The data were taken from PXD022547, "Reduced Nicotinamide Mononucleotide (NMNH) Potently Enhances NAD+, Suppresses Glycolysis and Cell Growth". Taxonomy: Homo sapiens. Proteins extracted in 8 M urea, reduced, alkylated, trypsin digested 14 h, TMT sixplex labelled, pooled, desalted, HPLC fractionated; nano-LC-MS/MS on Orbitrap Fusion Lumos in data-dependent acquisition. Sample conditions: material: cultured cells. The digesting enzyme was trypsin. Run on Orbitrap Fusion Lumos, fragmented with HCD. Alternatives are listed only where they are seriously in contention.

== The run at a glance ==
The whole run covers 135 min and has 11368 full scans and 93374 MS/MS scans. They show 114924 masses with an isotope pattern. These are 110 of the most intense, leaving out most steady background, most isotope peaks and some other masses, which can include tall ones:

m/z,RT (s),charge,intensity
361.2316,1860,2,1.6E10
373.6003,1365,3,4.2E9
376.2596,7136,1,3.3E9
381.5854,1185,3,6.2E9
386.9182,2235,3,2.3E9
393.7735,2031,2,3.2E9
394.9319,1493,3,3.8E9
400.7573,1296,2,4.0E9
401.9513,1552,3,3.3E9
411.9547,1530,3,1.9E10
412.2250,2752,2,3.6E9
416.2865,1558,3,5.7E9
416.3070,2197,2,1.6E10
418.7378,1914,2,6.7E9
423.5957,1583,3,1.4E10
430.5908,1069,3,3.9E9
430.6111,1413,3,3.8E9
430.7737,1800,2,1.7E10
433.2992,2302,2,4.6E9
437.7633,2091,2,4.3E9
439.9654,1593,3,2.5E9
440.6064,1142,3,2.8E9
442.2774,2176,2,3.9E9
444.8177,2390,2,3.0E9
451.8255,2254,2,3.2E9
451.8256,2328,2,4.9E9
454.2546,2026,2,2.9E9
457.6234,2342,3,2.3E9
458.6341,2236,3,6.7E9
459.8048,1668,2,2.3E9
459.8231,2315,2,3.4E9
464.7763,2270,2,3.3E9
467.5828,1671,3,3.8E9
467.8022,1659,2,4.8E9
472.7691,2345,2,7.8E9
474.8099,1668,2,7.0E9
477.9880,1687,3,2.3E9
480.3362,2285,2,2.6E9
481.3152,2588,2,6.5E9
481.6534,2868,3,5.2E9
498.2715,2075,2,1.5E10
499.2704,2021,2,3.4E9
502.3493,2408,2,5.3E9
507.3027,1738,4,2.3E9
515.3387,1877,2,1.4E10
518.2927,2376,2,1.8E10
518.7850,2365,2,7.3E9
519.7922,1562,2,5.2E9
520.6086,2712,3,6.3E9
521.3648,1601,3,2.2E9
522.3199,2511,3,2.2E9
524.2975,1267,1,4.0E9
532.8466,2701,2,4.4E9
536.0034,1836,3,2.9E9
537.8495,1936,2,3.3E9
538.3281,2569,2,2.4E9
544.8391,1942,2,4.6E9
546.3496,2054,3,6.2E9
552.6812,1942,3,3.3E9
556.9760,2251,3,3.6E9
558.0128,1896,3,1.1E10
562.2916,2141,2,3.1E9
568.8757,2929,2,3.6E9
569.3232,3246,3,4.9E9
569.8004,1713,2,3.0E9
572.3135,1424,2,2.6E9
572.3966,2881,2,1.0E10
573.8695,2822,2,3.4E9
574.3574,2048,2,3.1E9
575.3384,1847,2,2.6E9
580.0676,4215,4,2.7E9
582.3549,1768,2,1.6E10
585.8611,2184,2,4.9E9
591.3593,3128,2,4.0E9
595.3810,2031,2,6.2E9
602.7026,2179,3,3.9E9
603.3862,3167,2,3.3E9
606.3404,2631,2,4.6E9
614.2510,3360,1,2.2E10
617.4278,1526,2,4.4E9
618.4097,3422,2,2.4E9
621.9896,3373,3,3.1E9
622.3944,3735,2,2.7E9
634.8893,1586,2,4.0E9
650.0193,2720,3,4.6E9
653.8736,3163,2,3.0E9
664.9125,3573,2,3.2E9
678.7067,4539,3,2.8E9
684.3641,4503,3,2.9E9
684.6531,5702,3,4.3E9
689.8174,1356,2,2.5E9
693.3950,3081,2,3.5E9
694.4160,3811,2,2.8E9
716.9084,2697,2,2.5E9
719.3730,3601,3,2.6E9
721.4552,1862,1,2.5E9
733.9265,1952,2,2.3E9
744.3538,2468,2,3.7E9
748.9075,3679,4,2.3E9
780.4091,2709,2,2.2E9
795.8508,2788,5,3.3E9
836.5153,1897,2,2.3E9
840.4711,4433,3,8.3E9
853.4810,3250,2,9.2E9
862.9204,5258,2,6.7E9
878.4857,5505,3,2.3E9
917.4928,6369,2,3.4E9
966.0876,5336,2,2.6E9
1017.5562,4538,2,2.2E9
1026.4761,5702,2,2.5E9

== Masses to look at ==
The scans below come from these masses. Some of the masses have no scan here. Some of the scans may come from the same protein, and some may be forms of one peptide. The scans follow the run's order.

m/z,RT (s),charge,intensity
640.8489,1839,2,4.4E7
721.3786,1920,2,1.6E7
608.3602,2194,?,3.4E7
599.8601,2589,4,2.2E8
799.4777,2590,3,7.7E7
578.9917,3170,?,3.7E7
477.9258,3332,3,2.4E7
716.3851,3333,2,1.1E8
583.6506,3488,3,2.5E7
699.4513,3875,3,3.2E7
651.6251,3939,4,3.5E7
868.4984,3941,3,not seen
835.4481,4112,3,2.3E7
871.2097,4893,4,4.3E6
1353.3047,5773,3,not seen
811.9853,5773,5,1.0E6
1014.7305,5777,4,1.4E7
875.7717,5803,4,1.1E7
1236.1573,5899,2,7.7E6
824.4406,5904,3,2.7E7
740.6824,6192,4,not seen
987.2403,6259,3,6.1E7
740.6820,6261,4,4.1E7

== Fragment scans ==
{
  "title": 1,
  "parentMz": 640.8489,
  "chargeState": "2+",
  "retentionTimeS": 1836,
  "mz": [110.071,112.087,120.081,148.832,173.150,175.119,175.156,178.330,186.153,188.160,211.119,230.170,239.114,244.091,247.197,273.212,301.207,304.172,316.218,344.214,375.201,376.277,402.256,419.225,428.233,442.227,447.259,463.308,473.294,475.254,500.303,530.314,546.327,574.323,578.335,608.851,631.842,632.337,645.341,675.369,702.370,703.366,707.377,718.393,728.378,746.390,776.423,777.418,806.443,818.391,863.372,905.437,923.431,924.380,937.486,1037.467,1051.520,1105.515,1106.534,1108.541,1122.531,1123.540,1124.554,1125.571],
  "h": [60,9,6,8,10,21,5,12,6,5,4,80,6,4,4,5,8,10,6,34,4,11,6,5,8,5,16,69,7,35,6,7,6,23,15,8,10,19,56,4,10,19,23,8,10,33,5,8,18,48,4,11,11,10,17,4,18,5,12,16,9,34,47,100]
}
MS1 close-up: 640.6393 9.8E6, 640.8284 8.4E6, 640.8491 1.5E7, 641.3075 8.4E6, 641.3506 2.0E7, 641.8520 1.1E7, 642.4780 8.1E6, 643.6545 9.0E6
Peptide candidates:
  [+229.1629]-NMVEDSK[+229.1629] | 99%
Protein: Structural maintenance of chromosomes protein 2 (SMC2, O95347)
Ion assignments: 230.170 -> whole tag, 463.308 -> y2, 818.391 -> b5, 475.254 -> b2, 344.214 -> b1, 574.323 -> b3, 707.377 -> y4, 632.337 -> parent-NH3(2+), 703.366 -> b4, 806.443 -> y5, 937.486 -> y6, 447.259 -> a2, 578.335 -> y3, 376.277 -> y1, 631.842 -> parent-H2O(2+), 546.327 -> a3, 316.218 -> a1, 675.369 -> a4

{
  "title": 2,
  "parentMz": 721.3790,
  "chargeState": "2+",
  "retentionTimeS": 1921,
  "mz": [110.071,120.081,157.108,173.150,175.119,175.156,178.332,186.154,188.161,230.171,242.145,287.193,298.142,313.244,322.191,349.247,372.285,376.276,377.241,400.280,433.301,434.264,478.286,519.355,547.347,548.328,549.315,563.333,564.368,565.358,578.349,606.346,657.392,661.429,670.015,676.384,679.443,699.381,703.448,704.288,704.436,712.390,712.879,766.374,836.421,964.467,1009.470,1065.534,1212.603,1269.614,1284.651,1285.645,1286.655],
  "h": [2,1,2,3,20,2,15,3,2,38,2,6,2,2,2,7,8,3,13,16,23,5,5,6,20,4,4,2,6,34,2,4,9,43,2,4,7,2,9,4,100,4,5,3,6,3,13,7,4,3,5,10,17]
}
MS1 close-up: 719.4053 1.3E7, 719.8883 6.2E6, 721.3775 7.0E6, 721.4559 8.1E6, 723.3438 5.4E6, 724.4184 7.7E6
Peptide candidates:
  [+229.1629]-FTQC[+57.0215]QN[+0.9840]GK[+229.1629] | 98%
Protein: Structural maintenance of chromosomes protein 2 (SMC2, O95347)
Ion assignments: 230.171 -> whole tag, 433.301 -> y2, 1009.470 -> b6, 377.241 -> b1, 1065.534 -> y7, 349.247 -> a1, 836.421 -> y5, 712.879 -> parent-NH3(2+), 478.286 -> b2, 548.328 -> y3, 676.384 -> y4, 606.346 -> b3, 766.374 -> b4, 376.276 -> y1, 964.467 -> y6, 578.349 -> a3, 120.081 -> Imm-F

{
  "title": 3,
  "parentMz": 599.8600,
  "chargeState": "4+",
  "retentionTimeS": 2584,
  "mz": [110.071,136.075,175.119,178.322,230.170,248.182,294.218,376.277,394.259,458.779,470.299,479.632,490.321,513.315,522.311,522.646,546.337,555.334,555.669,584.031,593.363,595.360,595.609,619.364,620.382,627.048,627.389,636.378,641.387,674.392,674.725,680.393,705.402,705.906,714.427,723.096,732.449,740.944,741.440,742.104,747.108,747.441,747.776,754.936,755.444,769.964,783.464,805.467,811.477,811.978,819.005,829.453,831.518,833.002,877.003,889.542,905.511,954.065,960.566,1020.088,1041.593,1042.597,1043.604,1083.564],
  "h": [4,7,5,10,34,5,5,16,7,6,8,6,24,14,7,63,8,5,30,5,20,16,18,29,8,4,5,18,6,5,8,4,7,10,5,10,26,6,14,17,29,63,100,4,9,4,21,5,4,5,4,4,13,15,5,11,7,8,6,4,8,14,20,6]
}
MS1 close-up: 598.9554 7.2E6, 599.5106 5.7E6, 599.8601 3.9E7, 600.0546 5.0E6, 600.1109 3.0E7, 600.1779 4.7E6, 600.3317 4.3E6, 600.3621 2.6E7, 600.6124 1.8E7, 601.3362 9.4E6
Peptide candidates:
  [+229.1629]-K[+229.1629]AEEK[+229.1629]YEVLENK[+229.1629] | 99%
Protein: Structural maintenance of chromosomes protein 2 (SMC2, O95347)
Ion assignments: 522.646 -> b7(3+), 230.170 -> whole tag, 555.669 -> b8(3+), 619.364 -> y3, 732.449 -> y4, 490.321 -> y2, 783.464 -> b7(2+), 593.363 -> b9(3+), 595.609 -> parent-NH3(4+), 636.378 -> b10(3+), 376.277 -> y1, 595.360 -> parent-H2O(4+), 833.002 -> b8(2+), 831.518 -> y5, 889.542 -> b9(2+), 674.725 -> b11(3+)+i, 954.065 -> b10(2+), 905.511 -> y11(2+), 136.075 -> Imm-Y, 394.259 -> b3(2+), 740.944 -> y8(2+), 458.779 -> b4(2+), 479.632 -> b6(3+), 960.566 -> y6, 294.218 -> b1(2+), 805.467 -> y9(2+), 674.392 -> b11(3+)

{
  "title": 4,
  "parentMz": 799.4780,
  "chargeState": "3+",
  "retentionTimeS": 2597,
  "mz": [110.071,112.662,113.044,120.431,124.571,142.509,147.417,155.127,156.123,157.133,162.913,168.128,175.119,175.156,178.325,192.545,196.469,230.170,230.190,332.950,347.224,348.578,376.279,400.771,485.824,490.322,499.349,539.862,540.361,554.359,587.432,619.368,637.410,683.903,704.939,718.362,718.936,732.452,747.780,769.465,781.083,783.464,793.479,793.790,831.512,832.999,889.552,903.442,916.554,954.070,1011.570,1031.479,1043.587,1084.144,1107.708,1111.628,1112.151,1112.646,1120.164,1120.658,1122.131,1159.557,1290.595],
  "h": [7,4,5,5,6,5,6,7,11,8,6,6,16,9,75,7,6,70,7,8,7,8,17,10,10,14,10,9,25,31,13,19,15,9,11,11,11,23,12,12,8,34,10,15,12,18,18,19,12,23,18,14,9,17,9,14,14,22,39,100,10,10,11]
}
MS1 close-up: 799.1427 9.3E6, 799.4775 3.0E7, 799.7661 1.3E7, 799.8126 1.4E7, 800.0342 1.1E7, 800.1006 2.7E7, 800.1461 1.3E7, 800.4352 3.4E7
Same neutral mass as scan 3, at another charge and at about the same time. Recurring here: scan 3's b8(2+), b9(2+), b10(2+), y1, y2, y3, y4 and y5.
Peptide candidates:
  [+229.1629]-K[+229.1629]AEEK[+229.1629]YEVLENK[+229.1629] | 99%
Protein: Structural maintenance of chromosomes protein 2 (SMC2, O95347)
Ion assignments: 230.170 -> whole tag, 783.464 -> b7(2+), 954.070 -> b10(2+), 732.452 -> y4, 619.368 -> y3, 832.999 -> b8(2+), 889.552 -> b9(2+), 376.279 -> y1, 637.410 -> b5(2+), 490.322 -> y2, 587.432 -> b1, 916.554 -> b4, 831.512 -> y5, 718.936 -> b6(2+), 793.479 -> parent-H2O(3+)

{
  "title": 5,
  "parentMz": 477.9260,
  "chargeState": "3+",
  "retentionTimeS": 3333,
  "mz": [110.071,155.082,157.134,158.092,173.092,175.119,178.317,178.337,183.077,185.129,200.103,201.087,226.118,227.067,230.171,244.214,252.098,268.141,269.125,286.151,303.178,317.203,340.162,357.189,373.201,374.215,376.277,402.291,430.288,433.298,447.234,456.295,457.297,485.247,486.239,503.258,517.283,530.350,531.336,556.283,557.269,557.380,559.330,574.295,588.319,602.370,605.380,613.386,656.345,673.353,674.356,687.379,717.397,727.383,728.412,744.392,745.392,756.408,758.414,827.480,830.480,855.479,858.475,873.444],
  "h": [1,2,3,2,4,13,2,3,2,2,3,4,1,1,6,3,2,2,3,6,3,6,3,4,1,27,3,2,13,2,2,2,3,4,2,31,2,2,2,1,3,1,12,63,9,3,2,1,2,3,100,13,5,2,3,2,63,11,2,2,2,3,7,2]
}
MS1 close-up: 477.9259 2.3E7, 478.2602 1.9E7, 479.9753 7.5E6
Peptide candidates:
  [+229.1629]-SLEDALAEAQR | 99%
Protein: Structural maintenance of chromosomes protein 2 (SMC2, O95347)
Ion assignments: 674.356 -> b4, 745.392 -> b5, 574.295 -> y5, 503.258 -> y4, 374.215 -> y3, 175.119 -> y1, 687.379 -> y6, 430.288 -> b2, 559.330 -> b3, 858.475 -> b6, 286.151 -> y2-NH3, 317.203 -> b1, 230.171 -> whole tag, 717.397 -> a5, 173.092 -> internal-AE-CO, 201.087 -> internal-AE, 357.189 -> y3-NH3, 485.247 -> y4-H2O, 157.134 -> internal-AL-CO, 200.103 -> internal-AQ, 303.178 -> y2, 557.269 -> y5-NH3, 402.291 -> a2, 758.414 -> y7, 183.077 -> internal-AE-H2O, 830.480 -> a6, 531.336 -> a3, 656.345 -> b4-H2O, 158.092 -> y1-NH3, 727.383 -> b5-H2O, 185.129 -> internal-AL, 873.444 -> y8, 556.283 -> y5-H2O

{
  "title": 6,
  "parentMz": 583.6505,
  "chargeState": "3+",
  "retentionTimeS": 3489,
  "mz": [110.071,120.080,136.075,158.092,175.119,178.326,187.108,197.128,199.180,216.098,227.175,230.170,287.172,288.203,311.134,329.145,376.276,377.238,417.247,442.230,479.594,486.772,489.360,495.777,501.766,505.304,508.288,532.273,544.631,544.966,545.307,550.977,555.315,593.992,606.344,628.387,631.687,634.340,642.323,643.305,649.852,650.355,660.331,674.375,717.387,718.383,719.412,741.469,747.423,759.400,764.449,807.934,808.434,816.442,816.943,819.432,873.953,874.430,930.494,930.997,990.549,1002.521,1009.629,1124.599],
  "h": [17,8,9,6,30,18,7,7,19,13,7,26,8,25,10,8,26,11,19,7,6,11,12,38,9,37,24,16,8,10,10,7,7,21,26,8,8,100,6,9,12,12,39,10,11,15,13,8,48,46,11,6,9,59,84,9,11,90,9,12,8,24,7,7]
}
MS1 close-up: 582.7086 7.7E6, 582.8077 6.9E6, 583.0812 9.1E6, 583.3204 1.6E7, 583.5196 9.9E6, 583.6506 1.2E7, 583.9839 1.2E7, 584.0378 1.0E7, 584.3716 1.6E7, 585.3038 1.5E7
Peptide candidates:
  FQELK[+229.1629]DVQDELR | 99%
Protein: Structural maintenance of chromosomes protein 2 (SMC2, O95347)
Ion assignments: 874.430 -> y7, 759.400 -> y6, 660.331 -> y5, 495.777 -> b6(2+), 175.119 -> y1, 230.170 -> whole tag, 288.203 -> y2, 417.247 -> y3, 532.273 -> y4, 486.772 -> b6-H2O(2+), 545.307 -> b7(2+), 643.305 -> y5-NH3, 120.080 -> Imm-F, 990.549 -> b6, 642.323 -> y5-H2O, 158.092 -> y1-NH3

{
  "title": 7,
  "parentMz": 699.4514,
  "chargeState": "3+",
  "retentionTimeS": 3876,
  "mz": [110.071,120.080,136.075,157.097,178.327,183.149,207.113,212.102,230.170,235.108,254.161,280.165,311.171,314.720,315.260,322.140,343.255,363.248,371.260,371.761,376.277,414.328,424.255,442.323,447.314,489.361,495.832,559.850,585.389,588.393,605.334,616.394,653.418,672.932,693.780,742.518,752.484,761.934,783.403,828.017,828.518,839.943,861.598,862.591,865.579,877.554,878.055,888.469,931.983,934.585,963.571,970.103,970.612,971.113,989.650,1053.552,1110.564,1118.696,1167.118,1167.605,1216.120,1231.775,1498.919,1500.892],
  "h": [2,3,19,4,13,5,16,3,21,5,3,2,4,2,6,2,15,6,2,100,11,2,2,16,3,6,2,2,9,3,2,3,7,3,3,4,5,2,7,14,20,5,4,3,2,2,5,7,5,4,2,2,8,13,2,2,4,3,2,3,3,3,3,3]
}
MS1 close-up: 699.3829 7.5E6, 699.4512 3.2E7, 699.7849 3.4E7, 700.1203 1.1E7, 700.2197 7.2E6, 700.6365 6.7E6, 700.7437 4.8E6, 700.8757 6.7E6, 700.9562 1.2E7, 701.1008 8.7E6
Peptide candidates:
  [+229.1629]-IVPNVLLEQGK[+229.1629]AK[+229.1629] | 99%
Protein: Citrate synthase, mitochondrial (CS, O75390)
Ion assignments: 230.170 -> whole tag, 828.518 -> y11(2+)+i, 442.323 -> b2, 343.255 -> b1, 828.017 -> y11(2+), 376.277 -> y1, 653.418 -> b4, 315.260 -> a1, 752.484 -> b5, 311.171 -> internal-VPN, 861.598 -> y4, 1118.696 -> y6, 693.780 -> parent-NH3(3+), 1231.775 -> y7, 447.314 -> y2, 672.932 -> y8(2+), 616.394 -> y7(2+), 865.579 -> b6, 989.650 -> y5, 877.554 -> y12(2+), 414.328 -> a2, 559.850 -> y6(2+), 424.255 -> internal-PNVL

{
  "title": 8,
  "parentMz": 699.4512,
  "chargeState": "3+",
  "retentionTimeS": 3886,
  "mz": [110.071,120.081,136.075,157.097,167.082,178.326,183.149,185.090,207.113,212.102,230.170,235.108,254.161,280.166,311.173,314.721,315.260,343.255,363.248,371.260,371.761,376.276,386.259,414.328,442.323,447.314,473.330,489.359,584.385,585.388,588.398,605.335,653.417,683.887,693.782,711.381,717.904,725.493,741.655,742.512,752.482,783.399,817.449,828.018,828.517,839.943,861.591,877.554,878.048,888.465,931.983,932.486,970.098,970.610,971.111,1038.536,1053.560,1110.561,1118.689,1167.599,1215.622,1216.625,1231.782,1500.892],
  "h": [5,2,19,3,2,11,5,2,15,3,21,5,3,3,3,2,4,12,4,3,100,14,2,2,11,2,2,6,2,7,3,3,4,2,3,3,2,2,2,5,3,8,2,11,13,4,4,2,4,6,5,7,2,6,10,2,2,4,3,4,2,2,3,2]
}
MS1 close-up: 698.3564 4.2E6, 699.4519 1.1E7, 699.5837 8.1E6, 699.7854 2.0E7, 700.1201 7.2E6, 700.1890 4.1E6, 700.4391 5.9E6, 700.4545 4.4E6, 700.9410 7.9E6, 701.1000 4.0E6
The same precursor as scan 7 and at about the same time. The peaks in common include that scan's b5, y1, y2, y4, y6, y7, y11(2+) and y12(2+).
Peptide candidates:
  [+229.1629]-IVPNVLLEQGK[+229.1629]AK[+229.1629] | 99%
Protein: Citrate synthase, mitochondrial (CS, O75390)
Ion assignments: 230.170 -> whole tag, 376.276 -> y1, 828.517 -> y11(2+)+i, 343.255 -> b1, 828.018 -> y11(2+), 442.323 -> b2, 315.260 -> a1, 878.048 -> y12(2+)+i, 653.417 -> b4, 861.591 -> y4, 752.482 -> b5, 1118.689 -> y6, 693.782 -> parent-NH3(3+), 1231.782 -> y7, 447.314 -> y2, 877.554 -> y12(2+), 414.328 -> a2

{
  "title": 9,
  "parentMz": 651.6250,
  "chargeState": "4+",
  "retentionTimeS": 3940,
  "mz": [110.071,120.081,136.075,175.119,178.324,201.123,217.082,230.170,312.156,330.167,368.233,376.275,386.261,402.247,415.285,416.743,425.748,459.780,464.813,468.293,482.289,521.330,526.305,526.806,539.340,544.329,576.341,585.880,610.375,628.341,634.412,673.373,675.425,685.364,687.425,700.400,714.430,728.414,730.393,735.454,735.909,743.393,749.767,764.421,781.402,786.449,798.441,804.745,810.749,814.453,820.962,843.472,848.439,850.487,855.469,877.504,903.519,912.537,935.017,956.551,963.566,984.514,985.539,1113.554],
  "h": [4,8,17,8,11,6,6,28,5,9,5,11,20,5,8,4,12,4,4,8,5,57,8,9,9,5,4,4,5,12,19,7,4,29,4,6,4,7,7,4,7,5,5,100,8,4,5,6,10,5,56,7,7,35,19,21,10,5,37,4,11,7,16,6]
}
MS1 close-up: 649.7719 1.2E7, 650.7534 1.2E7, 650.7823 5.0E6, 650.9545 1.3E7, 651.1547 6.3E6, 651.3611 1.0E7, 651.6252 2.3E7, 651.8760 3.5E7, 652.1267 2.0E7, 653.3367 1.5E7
Peptide candidates:
  YK[+229.1629]ITDIIGK[+229.1629]EEGIGPENLR | 99%
Protein: Acetyl-CoA carboxylase 1 (ACACA, Q13085)
Ion assignments: 764.421 -> y12(2+), 521.330 -> b2, 820.962 -> y13(2+), 935.017 -> y15(2+), 850.487 -> b5, 685.364 -> y6, 230.170 -> whole tag, 877.504 -> y14(2+), 855.469 -> y8, 634.412 -> b3, 136.075 -> Imm-Y, 985.539 -> y16(2+), 425.748 -> b5(2+), 628.341 -> y5, 963.566 -> b6, 903.519 -> b12(2+), 330.167 -> internal-ITD, 415.285 -> internal-GK[+229.1629], 175.119 -> y1, 673.373 -> internal-GK[+229.1629]EE, 984.514 -> y9, 735.909 -> y11(2+), 1113.554 -> y10, 217.082 -> internal-TD, 544.329 -> internal-GK[+229.1629]E, 798.441 -> y7, 368.233 -> b4(2+), 402.247 -> y3, 482.289 -> b6(2+), 312.156 -> internal-ITD-H2O, 416.743 -> b5-H2O(2+), 687.425 -> internal-K[+229.1629]ITD, 735.454 -> b4

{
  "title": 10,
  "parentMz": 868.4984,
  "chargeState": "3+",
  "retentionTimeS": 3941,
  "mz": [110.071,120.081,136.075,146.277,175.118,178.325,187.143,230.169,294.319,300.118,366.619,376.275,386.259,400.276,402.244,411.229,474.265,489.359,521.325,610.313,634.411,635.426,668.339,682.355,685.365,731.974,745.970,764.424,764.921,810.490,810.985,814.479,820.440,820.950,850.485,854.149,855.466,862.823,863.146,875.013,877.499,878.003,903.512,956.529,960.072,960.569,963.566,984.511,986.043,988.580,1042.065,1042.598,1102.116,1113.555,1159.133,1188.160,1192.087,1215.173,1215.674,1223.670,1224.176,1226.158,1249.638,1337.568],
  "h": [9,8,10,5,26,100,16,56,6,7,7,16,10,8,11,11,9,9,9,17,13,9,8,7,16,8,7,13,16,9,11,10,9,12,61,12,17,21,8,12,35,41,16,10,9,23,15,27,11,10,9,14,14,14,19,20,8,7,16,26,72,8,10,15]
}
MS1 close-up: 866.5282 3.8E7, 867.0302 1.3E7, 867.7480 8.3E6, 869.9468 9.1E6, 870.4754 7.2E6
Same neutral mass as scan 9, in a different charge state and at about the same time. Recurring here: scan 9's y3, y6, y8, y9, y10, y12(2+), y13(2+) and y14(2+).
Peptide candidates:
  YK[+229.1629]ITDIIGK[+229.1629]EEGIGPENLR | 99%
Protein: Acetyl-CoA carboxylase 1 (ACACA, Q13085)
Ion assignments: 850.485 -> b5, 230.169 -> whole tag, 878.003 -> y14(2+)+i, 877.499 -> y14(2+), 984.511 -> y9, 175.118 -> y1, 862.823 -> parent-NH3(3+), 855.466 -> y8, 1215.674 -> b18(2+)+i, 903.512 -> b12(2+), 764.921 -> y12(2+)+i, 685.365 -> y6, 963.566 -> b6, 1113.555 -> y10, 634.411 -> b3, 764.424 -> y12(2+), 875.013 -> b11(2+), 820.950 -> y13(2+), 402.244 -> y3, 810.985 -> b10(2+)+i, 988.580 -> b14(2+), 136.075 -> Imm-Y, 960.072 -> b13(2+), 521.325 -> b2, 1042.065 -> y17(2+), 810.490 -> b10(2+), 668.339 -> y6-NH3, 1215.173 -> b18(2+), 745.970 -> b9(2+)

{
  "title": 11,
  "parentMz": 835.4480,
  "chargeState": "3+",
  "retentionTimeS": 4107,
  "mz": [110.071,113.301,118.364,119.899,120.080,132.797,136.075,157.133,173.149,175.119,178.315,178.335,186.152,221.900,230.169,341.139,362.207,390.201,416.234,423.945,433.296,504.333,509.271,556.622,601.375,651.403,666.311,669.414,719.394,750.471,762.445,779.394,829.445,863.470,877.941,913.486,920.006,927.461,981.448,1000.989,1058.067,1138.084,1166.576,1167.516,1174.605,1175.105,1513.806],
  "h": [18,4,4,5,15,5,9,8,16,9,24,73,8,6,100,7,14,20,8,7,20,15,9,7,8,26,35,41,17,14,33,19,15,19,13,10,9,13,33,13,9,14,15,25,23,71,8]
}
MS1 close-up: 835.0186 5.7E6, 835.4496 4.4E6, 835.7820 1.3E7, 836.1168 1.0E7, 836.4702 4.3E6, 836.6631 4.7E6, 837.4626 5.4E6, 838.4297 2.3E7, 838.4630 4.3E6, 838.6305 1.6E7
Peptide candidates:
  [+229.1629]-C[+57.0215]FEISDADTK[+229.1629]EVFAGK[+229.1629] | 99%
Protein: Serine/threonine-protein kinase PLK1 (PLK1, P53350)
Ion assignments: 230.169 -> whole tag, 669.414 -> y8(2+), 666.311 -> b3, 762.445 -> y10(2+), 981.448 -> b6, 651.403 -> y4, 1167.516 -> b8, 433.296 -> y2, 390.201 -> b1, 779.394 -> b4, 863.470 -> y12(2+), 504.333 -> y3, 829.445 -> parent-H2O(3+), 120.080 -> Imm-F, 362.207 -> a1, 750.471 -> y5, 877.941 -> b11(2+), 1000.989 -> b13(2+), 927.461 -> b12(2+), 1058.067 -> y15(2+), 920.006 -> y13(2+), 509.271 -> a2

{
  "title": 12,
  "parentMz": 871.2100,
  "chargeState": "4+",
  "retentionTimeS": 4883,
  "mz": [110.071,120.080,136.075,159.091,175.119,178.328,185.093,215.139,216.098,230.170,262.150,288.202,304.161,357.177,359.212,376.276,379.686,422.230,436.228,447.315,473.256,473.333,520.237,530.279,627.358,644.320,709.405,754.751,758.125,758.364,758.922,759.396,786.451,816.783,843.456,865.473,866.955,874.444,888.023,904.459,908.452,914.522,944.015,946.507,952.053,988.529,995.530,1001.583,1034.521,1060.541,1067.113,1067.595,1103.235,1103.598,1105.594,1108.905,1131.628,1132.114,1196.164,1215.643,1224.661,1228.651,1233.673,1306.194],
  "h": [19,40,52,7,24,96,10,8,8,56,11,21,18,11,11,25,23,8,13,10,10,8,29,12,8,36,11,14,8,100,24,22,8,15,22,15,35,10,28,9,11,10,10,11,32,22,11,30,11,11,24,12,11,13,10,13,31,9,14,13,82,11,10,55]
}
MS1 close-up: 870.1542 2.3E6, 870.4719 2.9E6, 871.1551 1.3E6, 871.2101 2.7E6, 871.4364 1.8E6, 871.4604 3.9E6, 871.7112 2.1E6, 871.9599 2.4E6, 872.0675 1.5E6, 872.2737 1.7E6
Peptide candidates:
  [+229.1629]-EGGGNNLYGEEMVQALK[+229.1629]QLK[+229.1629]DSEER | 99%
Protein: Glutathione synthetase (GSS, P48637)
Ion assignments: 758.364 -> b6, 1224.661 -> y17(2+), 230.170 -> whole tag, 1306.194 -> y18(2+), 136.075 -> Imm-Y, 644.320 -> b5, 866.955 -> parent-NH3(4+), 952.053 -> y12(2+), 1131.628 -> y15(2+), 1001.583 -> y13(2+), 520.237 -> y4, 888.023 -> y11(2+), 175.119 -> y1, 1067.113 -> y14(2+), 304.161 -> y2, 816.783 -> y17(3+), 1196.164 -> y16(2+), 754.751 -> y15(3+), 1215.643 -> y8-H2O, 530.279 -> b4, 1034.521 -> b8, 1103.235 -> b24(3+), 359.212 -> b1, 473.256 -> b3, 1105.594 -> y7, 1233.673 -> y8

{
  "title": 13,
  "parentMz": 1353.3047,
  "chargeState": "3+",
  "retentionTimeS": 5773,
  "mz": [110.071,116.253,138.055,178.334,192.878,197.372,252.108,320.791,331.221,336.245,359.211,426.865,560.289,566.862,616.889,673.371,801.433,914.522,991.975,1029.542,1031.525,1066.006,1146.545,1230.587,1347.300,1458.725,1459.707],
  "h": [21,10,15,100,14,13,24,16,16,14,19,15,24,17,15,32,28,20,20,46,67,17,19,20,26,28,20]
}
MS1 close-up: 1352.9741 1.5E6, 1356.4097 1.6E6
Peptide candidates:
  [+229.1629]-EGSGIGAIDSNLDWSHNFTNMLGYTDHQFTELTR picked at isotope +2 | 70%
  [+229.1629]-EGSGIGAIDSNLDWSHNFTN[+0.9840]MLGYTDHQFTELTR picked at isotope +1 | 10%
  something unlisted | 20%
Protein: Citrate synthase, mitochondrial (CS, O75390)
Ion assignments under the best match: 1031.525 -> y8, 1029.542 -> b9, 673.371 -> b5, 801.433 -> b7, 1458.725 -> b13, 252.108 -> internal-HN, 560.289 -> b4, 110.071 -> Imm-H, 991.975 -> b17(2+), 914.522 -> b8, 1230.587 -> y10-NH3, 359.211 -> b1, 1146.545 -> y9, 331.221 -> a1

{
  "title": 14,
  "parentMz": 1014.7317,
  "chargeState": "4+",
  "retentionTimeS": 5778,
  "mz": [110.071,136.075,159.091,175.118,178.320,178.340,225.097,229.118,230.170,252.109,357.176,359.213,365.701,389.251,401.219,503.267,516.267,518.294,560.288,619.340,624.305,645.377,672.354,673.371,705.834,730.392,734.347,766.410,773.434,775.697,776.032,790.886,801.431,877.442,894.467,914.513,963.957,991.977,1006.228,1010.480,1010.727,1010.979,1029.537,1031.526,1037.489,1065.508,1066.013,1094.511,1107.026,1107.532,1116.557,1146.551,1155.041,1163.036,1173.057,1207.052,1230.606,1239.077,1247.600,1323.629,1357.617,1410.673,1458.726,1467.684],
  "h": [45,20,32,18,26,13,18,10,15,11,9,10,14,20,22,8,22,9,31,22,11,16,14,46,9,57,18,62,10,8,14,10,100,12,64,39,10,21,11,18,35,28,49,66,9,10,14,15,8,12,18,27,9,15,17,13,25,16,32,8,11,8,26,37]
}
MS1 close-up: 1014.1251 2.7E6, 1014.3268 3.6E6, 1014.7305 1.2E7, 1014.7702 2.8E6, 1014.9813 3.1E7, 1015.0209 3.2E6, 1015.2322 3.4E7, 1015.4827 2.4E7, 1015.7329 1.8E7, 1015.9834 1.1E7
Peptide candidates:
  [+229.1629]-EGSGIGAIDSNLDWSHNFTNMLGYTDHQFTELTR | 99%
Protein: Citrate synthase, mitochondrial (CS, O75390)
Ion assignments: 801.431 -> b7, 1031.526 -> y8, 894.467 -> y7, 766.410 -> y6, 730.392 -> b6, 1029.537 -> b9, 673.371 -> b5, 110.071 -> Imm-H, 914.513 -> b8, 1467.684 -> y12, 1010.727 -> parent-NH3(4+)+i, 1247.600 -> y10, 159.091 -> Imm-W, 560.288 -> b4, 1010.979 -> parent-NH3(4+)+2i, 1146.551 -> y9, 1458.726 -> b13, 1230.606 -> b11, 516.267 -> y8(2+), 619.340 -> y5, 991.977 -> b17(2+), 389.251 -> y3, 136.075 -> Imm-Y, 734.347 -> y12(2+), 225.097 -> internal-SH, 1010.480 -> parent-NH3(4+), 175.118 -> y1, 1173.057 -> b20(2+), 645.377 -> a5, 1094.511 -> y18(2+), 230.170 -> whole tag, 1163.036 -> y19(2+), 1066.013 -> b18(2+)+i, 776.032 -> y19(3+)+i, 1107.532 -> b19-H2O(2+)+i, 877.442 -> y7-NH3, 252.109 -> internal-HN, 624.305 -> y10(2+), 773.434 -> a7, 359.213 -> b1, 790.886 -> y13(2+), 963.957 -> y16(2+), 229.118 -> internal-ID, 1065.508 -> b18(2+), 1037.489 -> y17(2+), 357.176 -> internal-GAID, 518.294 -> y4, 705.834 -> y11(2+), 1410.673 -> y11, 1107.026 -> b19-H2O(2+), 503.267 -> b3, 775.697 -> y19(3+), 1323.629 -> b23(2+)

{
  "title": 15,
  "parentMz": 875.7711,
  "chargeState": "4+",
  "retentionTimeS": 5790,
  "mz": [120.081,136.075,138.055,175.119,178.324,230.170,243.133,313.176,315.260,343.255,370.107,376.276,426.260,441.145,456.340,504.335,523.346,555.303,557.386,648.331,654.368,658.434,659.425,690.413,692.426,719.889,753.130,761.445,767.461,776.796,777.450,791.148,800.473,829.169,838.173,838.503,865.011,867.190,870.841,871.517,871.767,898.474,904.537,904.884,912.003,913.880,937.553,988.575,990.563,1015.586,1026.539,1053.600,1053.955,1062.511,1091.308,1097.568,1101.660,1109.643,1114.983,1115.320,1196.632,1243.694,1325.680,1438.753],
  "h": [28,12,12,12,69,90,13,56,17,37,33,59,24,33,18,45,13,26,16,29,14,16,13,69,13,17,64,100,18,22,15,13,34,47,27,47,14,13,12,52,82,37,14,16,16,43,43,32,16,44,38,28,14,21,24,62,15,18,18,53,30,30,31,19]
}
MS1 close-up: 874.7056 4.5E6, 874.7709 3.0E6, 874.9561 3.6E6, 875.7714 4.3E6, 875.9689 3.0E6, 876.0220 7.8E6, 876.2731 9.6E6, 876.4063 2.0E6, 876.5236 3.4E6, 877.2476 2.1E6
Peptide candidates:
  [+229.1629]-ILTTIEDLDQK[+229.1629]K[+229.1629]NQALNIAWQK[+229.1629] | 99%
Protein: Structural maintenance of chromosomes protein 2 (SMC2, O95347)
Ion assignments: 761.445 -> y4, 230.170 -> whole tag, 871.767 -> parent-NH3(4+)+i, 690.413 -> y3, 753.130 -> y13(3+), 376.276 -> y1, 871.517 -> parent-NH3(4+), 829.169 -> y15(3+), 838.503 -> b16(3+)+i, 504.335 -> y2, 1015.586 -> b7, 937.553 -> b19(3+), 913.880 -> b18(3+), 343.255 -> b1, 800.473 -> b15(3+), 988.575 -> y6, 1243.694 -> b9, 838.173 -> b16(3+), 776.796 -> b14(3+), 456.340 -> b2, 315.260 -> a1, 557.386 -> b3, 658.434 -> b4, 1101.660 -> y7, 865.011 -> b11(2+), 243.133 -> internal-IE

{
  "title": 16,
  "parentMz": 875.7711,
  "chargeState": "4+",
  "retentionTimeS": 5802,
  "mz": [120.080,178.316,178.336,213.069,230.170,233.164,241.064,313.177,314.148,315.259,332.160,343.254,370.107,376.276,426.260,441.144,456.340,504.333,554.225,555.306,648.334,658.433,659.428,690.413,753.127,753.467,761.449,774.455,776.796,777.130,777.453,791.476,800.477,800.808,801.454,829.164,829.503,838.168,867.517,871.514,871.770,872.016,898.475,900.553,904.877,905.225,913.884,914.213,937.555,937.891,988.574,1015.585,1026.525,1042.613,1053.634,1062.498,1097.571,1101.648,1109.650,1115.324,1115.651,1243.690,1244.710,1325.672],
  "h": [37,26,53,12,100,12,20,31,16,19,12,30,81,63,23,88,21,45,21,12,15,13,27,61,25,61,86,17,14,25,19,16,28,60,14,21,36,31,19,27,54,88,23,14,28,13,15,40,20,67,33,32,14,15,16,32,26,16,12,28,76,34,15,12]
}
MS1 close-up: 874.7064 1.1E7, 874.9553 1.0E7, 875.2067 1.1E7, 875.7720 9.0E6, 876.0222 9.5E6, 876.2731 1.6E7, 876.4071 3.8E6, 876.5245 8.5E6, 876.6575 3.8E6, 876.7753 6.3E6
The same precursor as scan 15 and at about the same time. The peaks in common include scan 15's y1, y2, y3, y4, y6, y7, y13(3+) and y15(3+).
Peptide candidates:
  [+229.1629]-ILTTIEDLDQK[+229.1629]K[+229.1629]NQALNIAWQK[+229.1629] | 99%
Protein: Structural maintenance of chromosomes protein 2 (SMC2, O95347)
Ion assignments: 230.170 -> whole tag, 872.016 -> parent-NH3(4+)+2i, 761.449 -> y4, 376.276 -> y1, 690.413 -> y3, 753.467 -> y13(3+)+i, 800.808 -> b15(3+)+i, 871.770 -> parent-NH3(4+)+i, 504.333 -> y2, 914.213 -> b18(3+)+i, 829.503 -> y15(3+)+i, 1243.690 -> b9, 988.574 -> y6, 1015.585 -> b7, 838.168 -> b16(3+), 343.254 -> b1, 800.477 -> b15(3+), 871.514 -> parent-NH3(4+), 753.127 -> y13(3+), 777.130 -> b14(3+)+i, 829.164 -> y15(3+), 456.340 -> b2, 937.555 -> b19(3+), 867.517 -> y16(3+), 315.259 -> a1, 791.476 -> y14(3+), 314.148 -> internal-NQA, 1101.648 -> y7, 913.884 -> b18(3+), 776.796 -> b14(3+), 900.553 -> b6, 658.433 -> b4

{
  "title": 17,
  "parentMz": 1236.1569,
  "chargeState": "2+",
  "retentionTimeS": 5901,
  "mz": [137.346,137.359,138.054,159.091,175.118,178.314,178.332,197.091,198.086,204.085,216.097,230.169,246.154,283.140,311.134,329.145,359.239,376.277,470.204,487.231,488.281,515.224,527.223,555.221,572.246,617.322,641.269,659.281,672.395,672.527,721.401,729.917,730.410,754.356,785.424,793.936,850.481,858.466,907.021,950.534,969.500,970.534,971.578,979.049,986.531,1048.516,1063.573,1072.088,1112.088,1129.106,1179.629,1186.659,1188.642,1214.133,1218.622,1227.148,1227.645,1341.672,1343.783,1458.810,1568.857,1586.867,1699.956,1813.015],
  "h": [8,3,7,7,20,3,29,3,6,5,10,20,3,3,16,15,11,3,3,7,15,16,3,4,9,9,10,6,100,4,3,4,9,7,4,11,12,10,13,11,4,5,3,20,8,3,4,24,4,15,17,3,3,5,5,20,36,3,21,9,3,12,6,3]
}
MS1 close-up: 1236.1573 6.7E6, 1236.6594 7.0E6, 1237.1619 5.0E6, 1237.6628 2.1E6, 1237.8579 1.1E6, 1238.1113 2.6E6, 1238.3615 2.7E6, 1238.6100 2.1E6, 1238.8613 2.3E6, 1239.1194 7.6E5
Peptide candidates:
  [+42.0106]-ATNWGSLLQDK[+229.1629]QQLEELAR | 99%
Protein: Glutathione synthetase (GSS, P48637)
Ion assignments: 672.395 -> y9(2+), 1227.645 -> parent-NH3(2+), 1072.088 -> y16(2+), 1343.783 -> y9, 1227.148 -> parent-H2O(2+), 979.049 -> y15(2+), 230.169 -> whole tag, 175.118 -> y1, 1179.629 -> y18(2+), 515.224 -> b4, 311.134 -> b3-H2O, 329.145 -> b3, 1129.106 -> y17(2+), 488.281 -> y4, 907.021 -> y13(2+), 850.481 -> y12(2+), 1586.867 -> y11, 359.239 -> y3, 950.534 -> y14(2+), 793.936 -> y11(2+), 858.466 -> y7, 641.269 -> b6-H2O, 216.097 -> internal-TN, 572.246 -> b5, 730.410 -> y6, 617.322 -> y5, 1458.810 -> y10, 986.531 -> y8, 487.231 -> a4, 754.356 -> b7-H2O, 159.091 -> Imm-W, 1699.956 -> y12, 198.086 -> internal-TN-H2O, 659.281 -> b6, 970.534 -> y15-NH3(2+), 969.500 -> y8-NH3, 729.917 -> y10(2+), 555.221 -> b5-NH3, 1063.573 -> y16-NH3(2+), 785.424 -> y11-NH3(2+), 1048.516 -> b16-NH3(2+), 1568.857 -> y11-H2O, 246.154 -> y2, 197.091 -> b2-H2O, 721.401 -> y10-NH3(2+)

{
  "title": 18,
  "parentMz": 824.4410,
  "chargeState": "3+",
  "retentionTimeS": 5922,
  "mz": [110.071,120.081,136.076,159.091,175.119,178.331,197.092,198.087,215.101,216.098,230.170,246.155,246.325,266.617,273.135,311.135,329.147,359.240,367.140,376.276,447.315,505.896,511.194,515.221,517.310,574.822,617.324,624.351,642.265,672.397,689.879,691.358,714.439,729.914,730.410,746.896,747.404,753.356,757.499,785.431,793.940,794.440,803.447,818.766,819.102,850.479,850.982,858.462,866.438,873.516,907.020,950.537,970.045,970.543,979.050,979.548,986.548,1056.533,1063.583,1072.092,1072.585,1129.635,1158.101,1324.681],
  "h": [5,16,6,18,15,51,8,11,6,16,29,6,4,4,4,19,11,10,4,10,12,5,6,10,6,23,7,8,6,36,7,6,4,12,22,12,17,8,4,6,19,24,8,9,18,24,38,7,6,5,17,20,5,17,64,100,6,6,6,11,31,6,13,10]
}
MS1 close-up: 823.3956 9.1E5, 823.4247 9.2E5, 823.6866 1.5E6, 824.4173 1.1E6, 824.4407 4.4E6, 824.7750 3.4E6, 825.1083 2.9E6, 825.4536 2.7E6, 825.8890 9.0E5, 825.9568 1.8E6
Same neutral mass as scan 17, in a different charge state and at about the same time. Shared peaks include that scan's y9(2+), y10(2+), y11(2+), y12(2+), y13(2+), y14(2+), y15(2+) and y16(2+).
Peptide candidates:
  [+42.0106]-ATNWGSLLQDK[+229.1629]QQLEELAR | 99%
Protein: Glutathione synthetase (GSS, P48637)
Ion assignments: 979.548 -> y15(2+)+i, 979.050 -> y15(2+), 850.982 -> y12(2+)+i, 672.397 -> y9(2+), 230.170 -> whole tag, 794.440 -> y11(2+)+i, 850.479 -> y12(2+), 730.410 -> y6, 950.537 -> y14(2+), 311.135 -> b3-H2O, 793.940 -> y11(2+), 159.091 -> Imm-W, 819.102 -> parent-NH3(3+)+i, 970.543 -> y15-NH3(2+), 907.020 -> y13(2+), 216.098 -> internal-TN, 175.119 -> y1, 729.914 -> y10(2+), 329.147 -> b3, 198.087 -> internal-TN-H2O, 1072.092 -> y16(2+), 359.240 -> y3, 515.221 -> b4, 818.766 -> parent-NH3(3+), 197.092 -> b2-H2O, 617.324 -> y5, 858.462 -> y7, 785.431 -> y11-NH3(2+), 215.101 -> b2, 1063.583 -> y16-NH3(2+), 246.155 -> y2, 970.045 -> y15-H2O(2+), 714.439 -> internal-LQDK[+229.1629]

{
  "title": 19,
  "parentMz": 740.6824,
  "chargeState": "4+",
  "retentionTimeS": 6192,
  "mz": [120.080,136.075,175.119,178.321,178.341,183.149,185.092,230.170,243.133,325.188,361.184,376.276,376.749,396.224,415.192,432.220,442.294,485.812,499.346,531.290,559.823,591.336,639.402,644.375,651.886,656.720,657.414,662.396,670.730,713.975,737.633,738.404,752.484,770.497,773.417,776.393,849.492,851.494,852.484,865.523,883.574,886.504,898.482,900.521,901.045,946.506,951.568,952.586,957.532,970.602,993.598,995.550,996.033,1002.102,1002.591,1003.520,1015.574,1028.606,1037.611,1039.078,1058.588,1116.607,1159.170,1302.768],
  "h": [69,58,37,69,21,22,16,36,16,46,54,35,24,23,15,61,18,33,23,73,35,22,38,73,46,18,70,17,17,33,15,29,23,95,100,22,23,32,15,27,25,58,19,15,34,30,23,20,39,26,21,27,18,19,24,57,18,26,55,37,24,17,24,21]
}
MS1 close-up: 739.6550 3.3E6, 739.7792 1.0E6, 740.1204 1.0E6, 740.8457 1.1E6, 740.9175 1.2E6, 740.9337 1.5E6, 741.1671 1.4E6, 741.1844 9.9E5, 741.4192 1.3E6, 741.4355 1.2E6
Peptide candidates:
  [+229.1629]-GLVASLISVK[+229.1629]DTSATTALELVAGER | 99%
Protein: Structural maintenance of chromosomes protein 2 (SMC2, O95347)
Ion assignments: 773.417 -> y7, 770.497 -> b6, 531.290 -> y5, 644.375 -> y6, 657.414 -> b5, 432.220 -> y4, 886.504 -> y8, 1037.611 -> b17(2+), 361.184 -> y3, 957.532 -> y9, 639.402 -> b5-H2O, 175.119 -> y1, 1039.078 -> y18(2+), 230.170 -> whole tag, 901.045 -> b14(2+), 713.975 -> b10(2+), 995.550 -> y17(2+), 865.523 -> b13(2+), 1028.606 -> b17-H2O(2+), 970.602 -> b8, 883.574 -> b7, 1058.588 -> y10, 499.346 -> b3, 951.568 -> b15(2+), 752.484 -> b6-H2O, 1002.102 -> b16(2+), 243.133 -> internal-LE, 415.192 -> y4-NH3

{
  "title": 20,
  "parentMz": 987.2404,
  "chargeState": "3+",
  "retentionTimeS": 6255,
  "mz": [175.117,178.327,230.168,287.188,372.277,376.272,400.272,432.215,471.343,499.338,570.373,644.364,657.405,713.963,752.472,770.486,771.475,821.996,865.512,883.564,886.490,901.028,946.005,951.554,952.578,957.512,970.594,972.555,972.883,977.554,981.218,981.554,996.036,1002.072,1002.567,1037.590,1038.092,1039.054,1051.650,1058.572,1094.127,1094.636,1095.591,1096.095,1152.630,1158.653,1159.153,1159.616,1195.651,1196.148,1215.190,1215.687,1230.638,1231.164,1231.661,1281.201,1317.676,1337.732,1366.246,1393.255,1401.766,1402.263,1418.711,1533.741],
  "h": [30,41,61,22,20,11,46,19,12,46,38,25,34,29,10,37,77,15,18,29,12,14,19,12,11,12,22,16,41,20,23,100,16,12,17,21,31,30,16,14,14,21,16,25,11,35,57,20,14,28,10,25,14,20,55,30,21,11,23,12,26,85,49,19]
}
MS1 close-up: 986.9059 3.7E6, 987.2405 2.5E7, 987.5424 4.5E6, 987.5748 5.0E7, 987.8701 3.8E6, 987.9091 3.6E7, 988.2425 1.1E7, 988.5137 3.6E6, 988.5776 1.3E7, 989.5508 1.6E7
Same neutral mass as scan 19, in a different charge state. Shared peaks include scan 19's b15(2+), b17(2+), y1, y4, y6, y8, y9 and y10.
Peptide candidates:
  [+229.1629]-GLVASLISVK[+229.1629]DTSATTALELVAGER | 99%
Protein: Structural maintenance of chromosomes protein 2 (SMC2, O95347)
Ion assignments: 981.554 -> parent-NH3(3+), 771.475 -> b11(2+), 230.168 -> whole tag, 1159.153 -> b19(2+)+i, 1231.661 -> y22(2+)+i, 1418.711 -> y14, 400.272 -> b2, 499.338 -> b3, 570.373 -> b4, 770.486 -> b6, 1158.653 -> b19(2+), 657.405 -> b5, 1038.092 -> b17(2+)+i, 175.117 -> y1, 1039.054 -> y18(2+), 713.963 -> b10(2+), 883.564 -> b7, 1196.148 -> y21(2+)+i, 644.364 -> y6, 1096.095 -> y19(2+)+i, 1215.687 -> b20(2+)+i, 981.218 -> parent-H2O(3+), 287.188 -> b1, 970.594 -> b8, 1094.636 -> b18(2+)+i, 1037.590 -> b17(2+), 1317.676 -> y13, 1231.164 -> y22(2+), 372.277 -> a2, 1159.616 -> y11, 946.005 -> y16(2+), 1533.741 -> y15, 432.215 -> y4, 865.512 -> b13(2+), 1002.567 -> b16(2+)+i, 1095.591 -> y19(2+), 1051.650 -> b9-H2O, 821.996 -> b12(2+), 1230.638 -> y12, 901.028 -> b14(2+), 1094.127 -> b18(2+), 1195.651 -> y21(2+), 1058.572 -> y10, 951.554 -> b15(2+), 471.343 -> a3, 886.490 -> y8, 1002.072 -> b16(2+), 957.512 -> y9, 952.578 -> b8-H2O, 1215.190 -> b20(2+), 752.472 -> b6-H2O

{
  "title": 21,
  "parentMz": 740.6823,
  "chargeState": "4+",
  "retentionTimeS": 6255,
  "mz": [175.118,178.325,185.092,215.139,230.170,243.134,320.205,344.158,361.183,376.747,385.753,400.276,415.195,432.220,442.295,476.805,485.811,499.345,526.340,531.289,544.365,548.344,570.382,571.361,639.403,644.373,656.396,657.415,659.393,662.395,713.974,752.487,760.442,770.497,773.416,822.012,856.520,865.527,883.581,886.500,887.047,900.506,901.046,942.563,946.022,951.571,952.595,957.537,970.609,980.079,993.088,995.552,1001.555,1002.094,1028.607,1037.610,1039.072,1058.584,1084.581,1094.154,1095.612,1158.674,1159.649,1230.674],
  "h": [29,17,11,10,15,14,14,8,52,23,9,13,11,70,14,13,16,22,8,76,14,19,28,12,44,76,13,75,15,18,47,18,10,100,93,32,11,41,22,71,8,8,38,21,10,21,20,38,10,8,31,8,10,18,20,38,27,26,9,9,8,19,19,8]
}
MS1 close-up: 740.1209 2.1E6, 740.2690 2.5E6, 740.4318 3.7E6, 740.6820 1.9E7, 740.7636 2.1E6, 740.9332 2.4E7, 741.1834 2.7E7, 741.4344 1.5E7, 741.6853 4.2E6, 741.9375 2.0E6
Same precursor as scan 19. Recurring here: that scan's y5, y6, y7, y8, y9, y10, y17(2+) and y18(2+).
Peptide candidates:
  [+229.1629]-GLVASLISVK[+229.1629]DTSATTALELVAGER | 99%
Protein: Structural maintenance of chromosomes protein 2 (SMC2, O95347)
Ion assignments: 770.497 -> b6, 773.416 -> y7, 644.373 -> y6, 531.289 -> y5, 657.415 -> b5, 886.500 -> y8, 432.220 -> y4, 361.183 -> y3, 713.974 -> b10(2+), 639.403 -> b5-H2O, 865.527 -> b13(2+), 957.537 -> y9, 901.046 -> b14(2+), 1037.610 -> b17(2+), 822.012 -> b12(2+), 993.088 -> b16-H2O(2+), 175.118 -> y1, 570.382 -> b4, 1039.072 -> y18(2+), 1058.584 -> y10, 499.345 -> b3, 883.581 -> b7, 942.563 -> b15-H2O(2+), 951.571 -> b15(2+), 952.595 -> b8-H2O, 1028.607 -> b17-H2O(2+), 1158.674 -> b19(2+), 1002.094 -> b16(2+), 752.487 -> b6-H2O, 230.170 -> whole tag, 659.393 -> internal-SVK[+229.1629]D, 544.365 -> internal-SVK[+229.1629], 243.134 -> internal-LE, 400.276 -> b2, 415.195 -> y4-NH3, 856.520 -> b13-H2O(2+), 946.022 -> y16(2+), 970.609 -> b8, 215.139 -> internal-LE-CO, 1094.154 -> b18(2+), 1095.612 -> y19(2+), 344.158 -> y3-NH3, 1230.674 -> y12, 995.552 -> y17(2+)

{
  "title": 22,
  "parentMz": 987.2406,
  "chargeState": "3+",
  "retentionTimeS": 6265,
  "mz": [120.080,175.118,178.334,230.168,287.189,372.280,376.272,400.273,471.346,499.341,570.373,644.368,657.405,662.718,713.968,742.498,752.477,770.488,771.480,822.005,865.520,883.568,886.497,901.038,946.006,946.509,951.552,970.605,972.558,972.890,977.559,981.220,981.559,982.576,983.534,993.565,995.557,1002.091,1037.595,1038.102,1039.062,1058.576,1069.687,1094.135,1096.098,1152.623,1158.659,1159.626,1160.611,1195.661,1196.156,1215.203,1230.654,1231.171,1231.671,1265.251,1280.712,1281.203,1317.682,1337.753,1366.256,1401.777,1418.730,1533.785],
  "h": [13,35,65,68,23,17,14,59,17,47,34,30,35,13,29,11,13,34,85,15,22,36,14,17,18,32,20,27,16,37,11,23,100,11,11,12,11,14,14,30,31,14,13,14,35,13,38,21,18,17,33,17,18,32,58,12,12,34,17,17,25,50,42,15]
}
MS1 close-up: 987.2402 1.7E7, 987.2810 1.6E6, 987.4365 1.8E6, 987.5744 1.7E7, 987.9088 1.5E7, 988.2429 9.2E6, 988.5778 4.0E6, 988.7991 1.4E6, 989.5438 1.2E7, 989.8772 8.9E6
Same neutral mass as scan 21, at another charge and at about the same time. The peaks in common include scan 21's y1, y6, y8, y10, y12, y16(2+), y17(2+) and y18(2+).
Peptide candidates:
  [+229.1629]-GLVASLISVK[+229.1629]DTSATTALELVAGER | 99%
Protein: Structural maintenance of chromosomes protein 2 (SMC2, O95347)
Ion assignments: 981.559 -> parent-NH3(3+), 771.480 -> b11(2+), 230.168 -> whole tag, 400.273 -> b2, 1231.671 -> y22(2+)+i, 499.341 -> b3, 1418.730 -> y14, 1158.659 -> b19(2+), 883.568 -> b7, 175.118 -> y1, 657.405 -> b5, 1281.203 -> y23(2+)+i, 570.373 -> b4, 770.488 -> b6, 1196.156 -> y21(2+)+i, 1231.171 -> y22(2+), 946.509 -> y16(2+)+i, 1039.062 -> y18(2+), 1038.102 -> b17(2+)+i, 644.368 -> y6, 713.968 -> b10(2+), 970.605 -> b8, 981.220 -> parent-H2O(3+), 287.189 -> b1, 865.520 -> b13(2+), 1159.626 -> y11, 951.552 -> b15(2+), 946.006 -> y16(2+), 1230.654 -> y12, 372.280 -> a2, 1195.661 -> y21(2+), 1317.682 -> y13, 1215.203 -> b20(2+), 471.346 -> a3, 901.038 -> b14(2+), 822.005 -> b12(2+), 1533.785 -> y15, 1094.135 -> b18(2+), 1058.576 -> y10, 1037.595 -> b17(2+), 886.497 -> y8, 1002.091 -> b16(2+), 752.477 -> b6-H2O, 1069.687 -> b9, 1280.712 -> y23(2+), 993.565 -> b16-NH3(2+), 742.498 -> a6, 995.557 -> y17(2+)

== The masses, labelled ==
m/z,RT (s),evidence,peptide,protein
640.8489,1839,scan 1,[+229.1629]-NMVEDSK[+229.1629],SMC2
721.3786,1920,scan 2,[+229.1629]-FTQC[+57.0215]QN[+0.9840]GK[+229.1629],SMC2
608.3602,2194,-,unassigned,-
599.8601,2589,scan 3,[+229.1629]-K[+229.1629]AEEK[+229.1629]YEVLENK[+229.1629],SMC2
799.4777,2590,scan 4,[+229.1629]-K[+229.1629]AEEK[+229.1629]YEVLENK[+229.1629],SMC2
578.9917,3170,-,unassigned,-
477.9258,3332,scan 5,[+229.1629]-SLEDALAEAQR,SMC2
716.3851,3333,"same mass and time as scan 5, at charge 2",[+229.1629]-SLEDALAEAQR,SMC2
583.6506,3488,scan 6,FQELK[+229.1629]DVQDELR,SMC2
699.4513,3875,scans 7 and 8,[+229.1629]-IVPNVLLEQGK[+229.1629]AK[+229.1629],CS
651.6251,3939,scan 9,YK[+229.1629]ITDIIGK[+229.1629]EEGIGPENLR,ACACA
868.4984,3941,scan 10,YK[+229.1629]ITDIIGK[+229.1629]EEGIGPENLR,ACACA
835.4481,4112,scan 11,[+229.1629]-C[+57.0215]FEISDADTK[+229.1629]EVFAGK[+229.1629],PLK1
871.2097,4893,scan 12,[+229.1629]-EGGGNNLYGEEMVQALK[+229.1629]QLK[+229.1629]DSEER,GSS
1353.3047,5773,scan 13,[+229.1629]-EGSGIGAIDSNLDWSHNFTNMLGYTDHQFTELTR picked at isotope +2 (uncertain),CS
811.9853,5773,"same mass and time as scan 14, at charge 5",[+229.1629]-EGSGIGAIDSNLDWSHNFTNMLGYTDHQFTELTR,CS
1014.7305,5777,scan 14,[+229.1629]-EGSGIGAIDSNLDWSHNFTNMLGYTDHQFTELTR,CS
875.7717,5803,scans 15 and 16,[+229.1629]-ILTTIEDLDQK[+229.1629]K[+229.1629]NQALNIAWQK[+229.1629],SMC2
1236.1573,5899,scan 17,[+42.0106]-ATNWGSLLQDK[+229.1629]QQLEELAR,GSS
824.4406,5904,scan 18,[+42.0106]-ATNWGSLLQDK[+229.1629]QQLEELAR,GSS
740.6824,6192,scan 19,[+229.1629]-GLVASLISVK[+229.1629]DTSATTALELVAGER,SMC2
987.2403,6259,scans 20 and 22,[+229.1629]-GLVASLISVK[+229.1629]DTSATTALELVAGER,SMC2
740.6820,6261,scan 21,[+229.1629]-GLVASLISVK[+229.1629]DTSATTALELVAGER,SMC2

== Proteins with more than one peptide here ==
- Scans 1, 2, 3, 4, 5, 6, 15, 16, 19, 20, 21 and 22: 7 peptides of Structural maintenance of chromosomes protein 2 (SMC2, O95347). These scans cover residues 298-308, 337-343, 524-548, 678-689, 768-779, 1015-1036 and 1171-1178 of its 1197 residues.
- Scans 7, 8, 13 and 14: 2 peptides of Citrate synthase, mitochondrial (CS, O75390). These scans cover residues 223-256 and 383-395 of its 466 residues.
- Scans 12, 17 and 18: 2 peptides of Glutathione synthetase (GSS, P48637). These scans cover residues 2-20 and 368-392 of its 474 residues.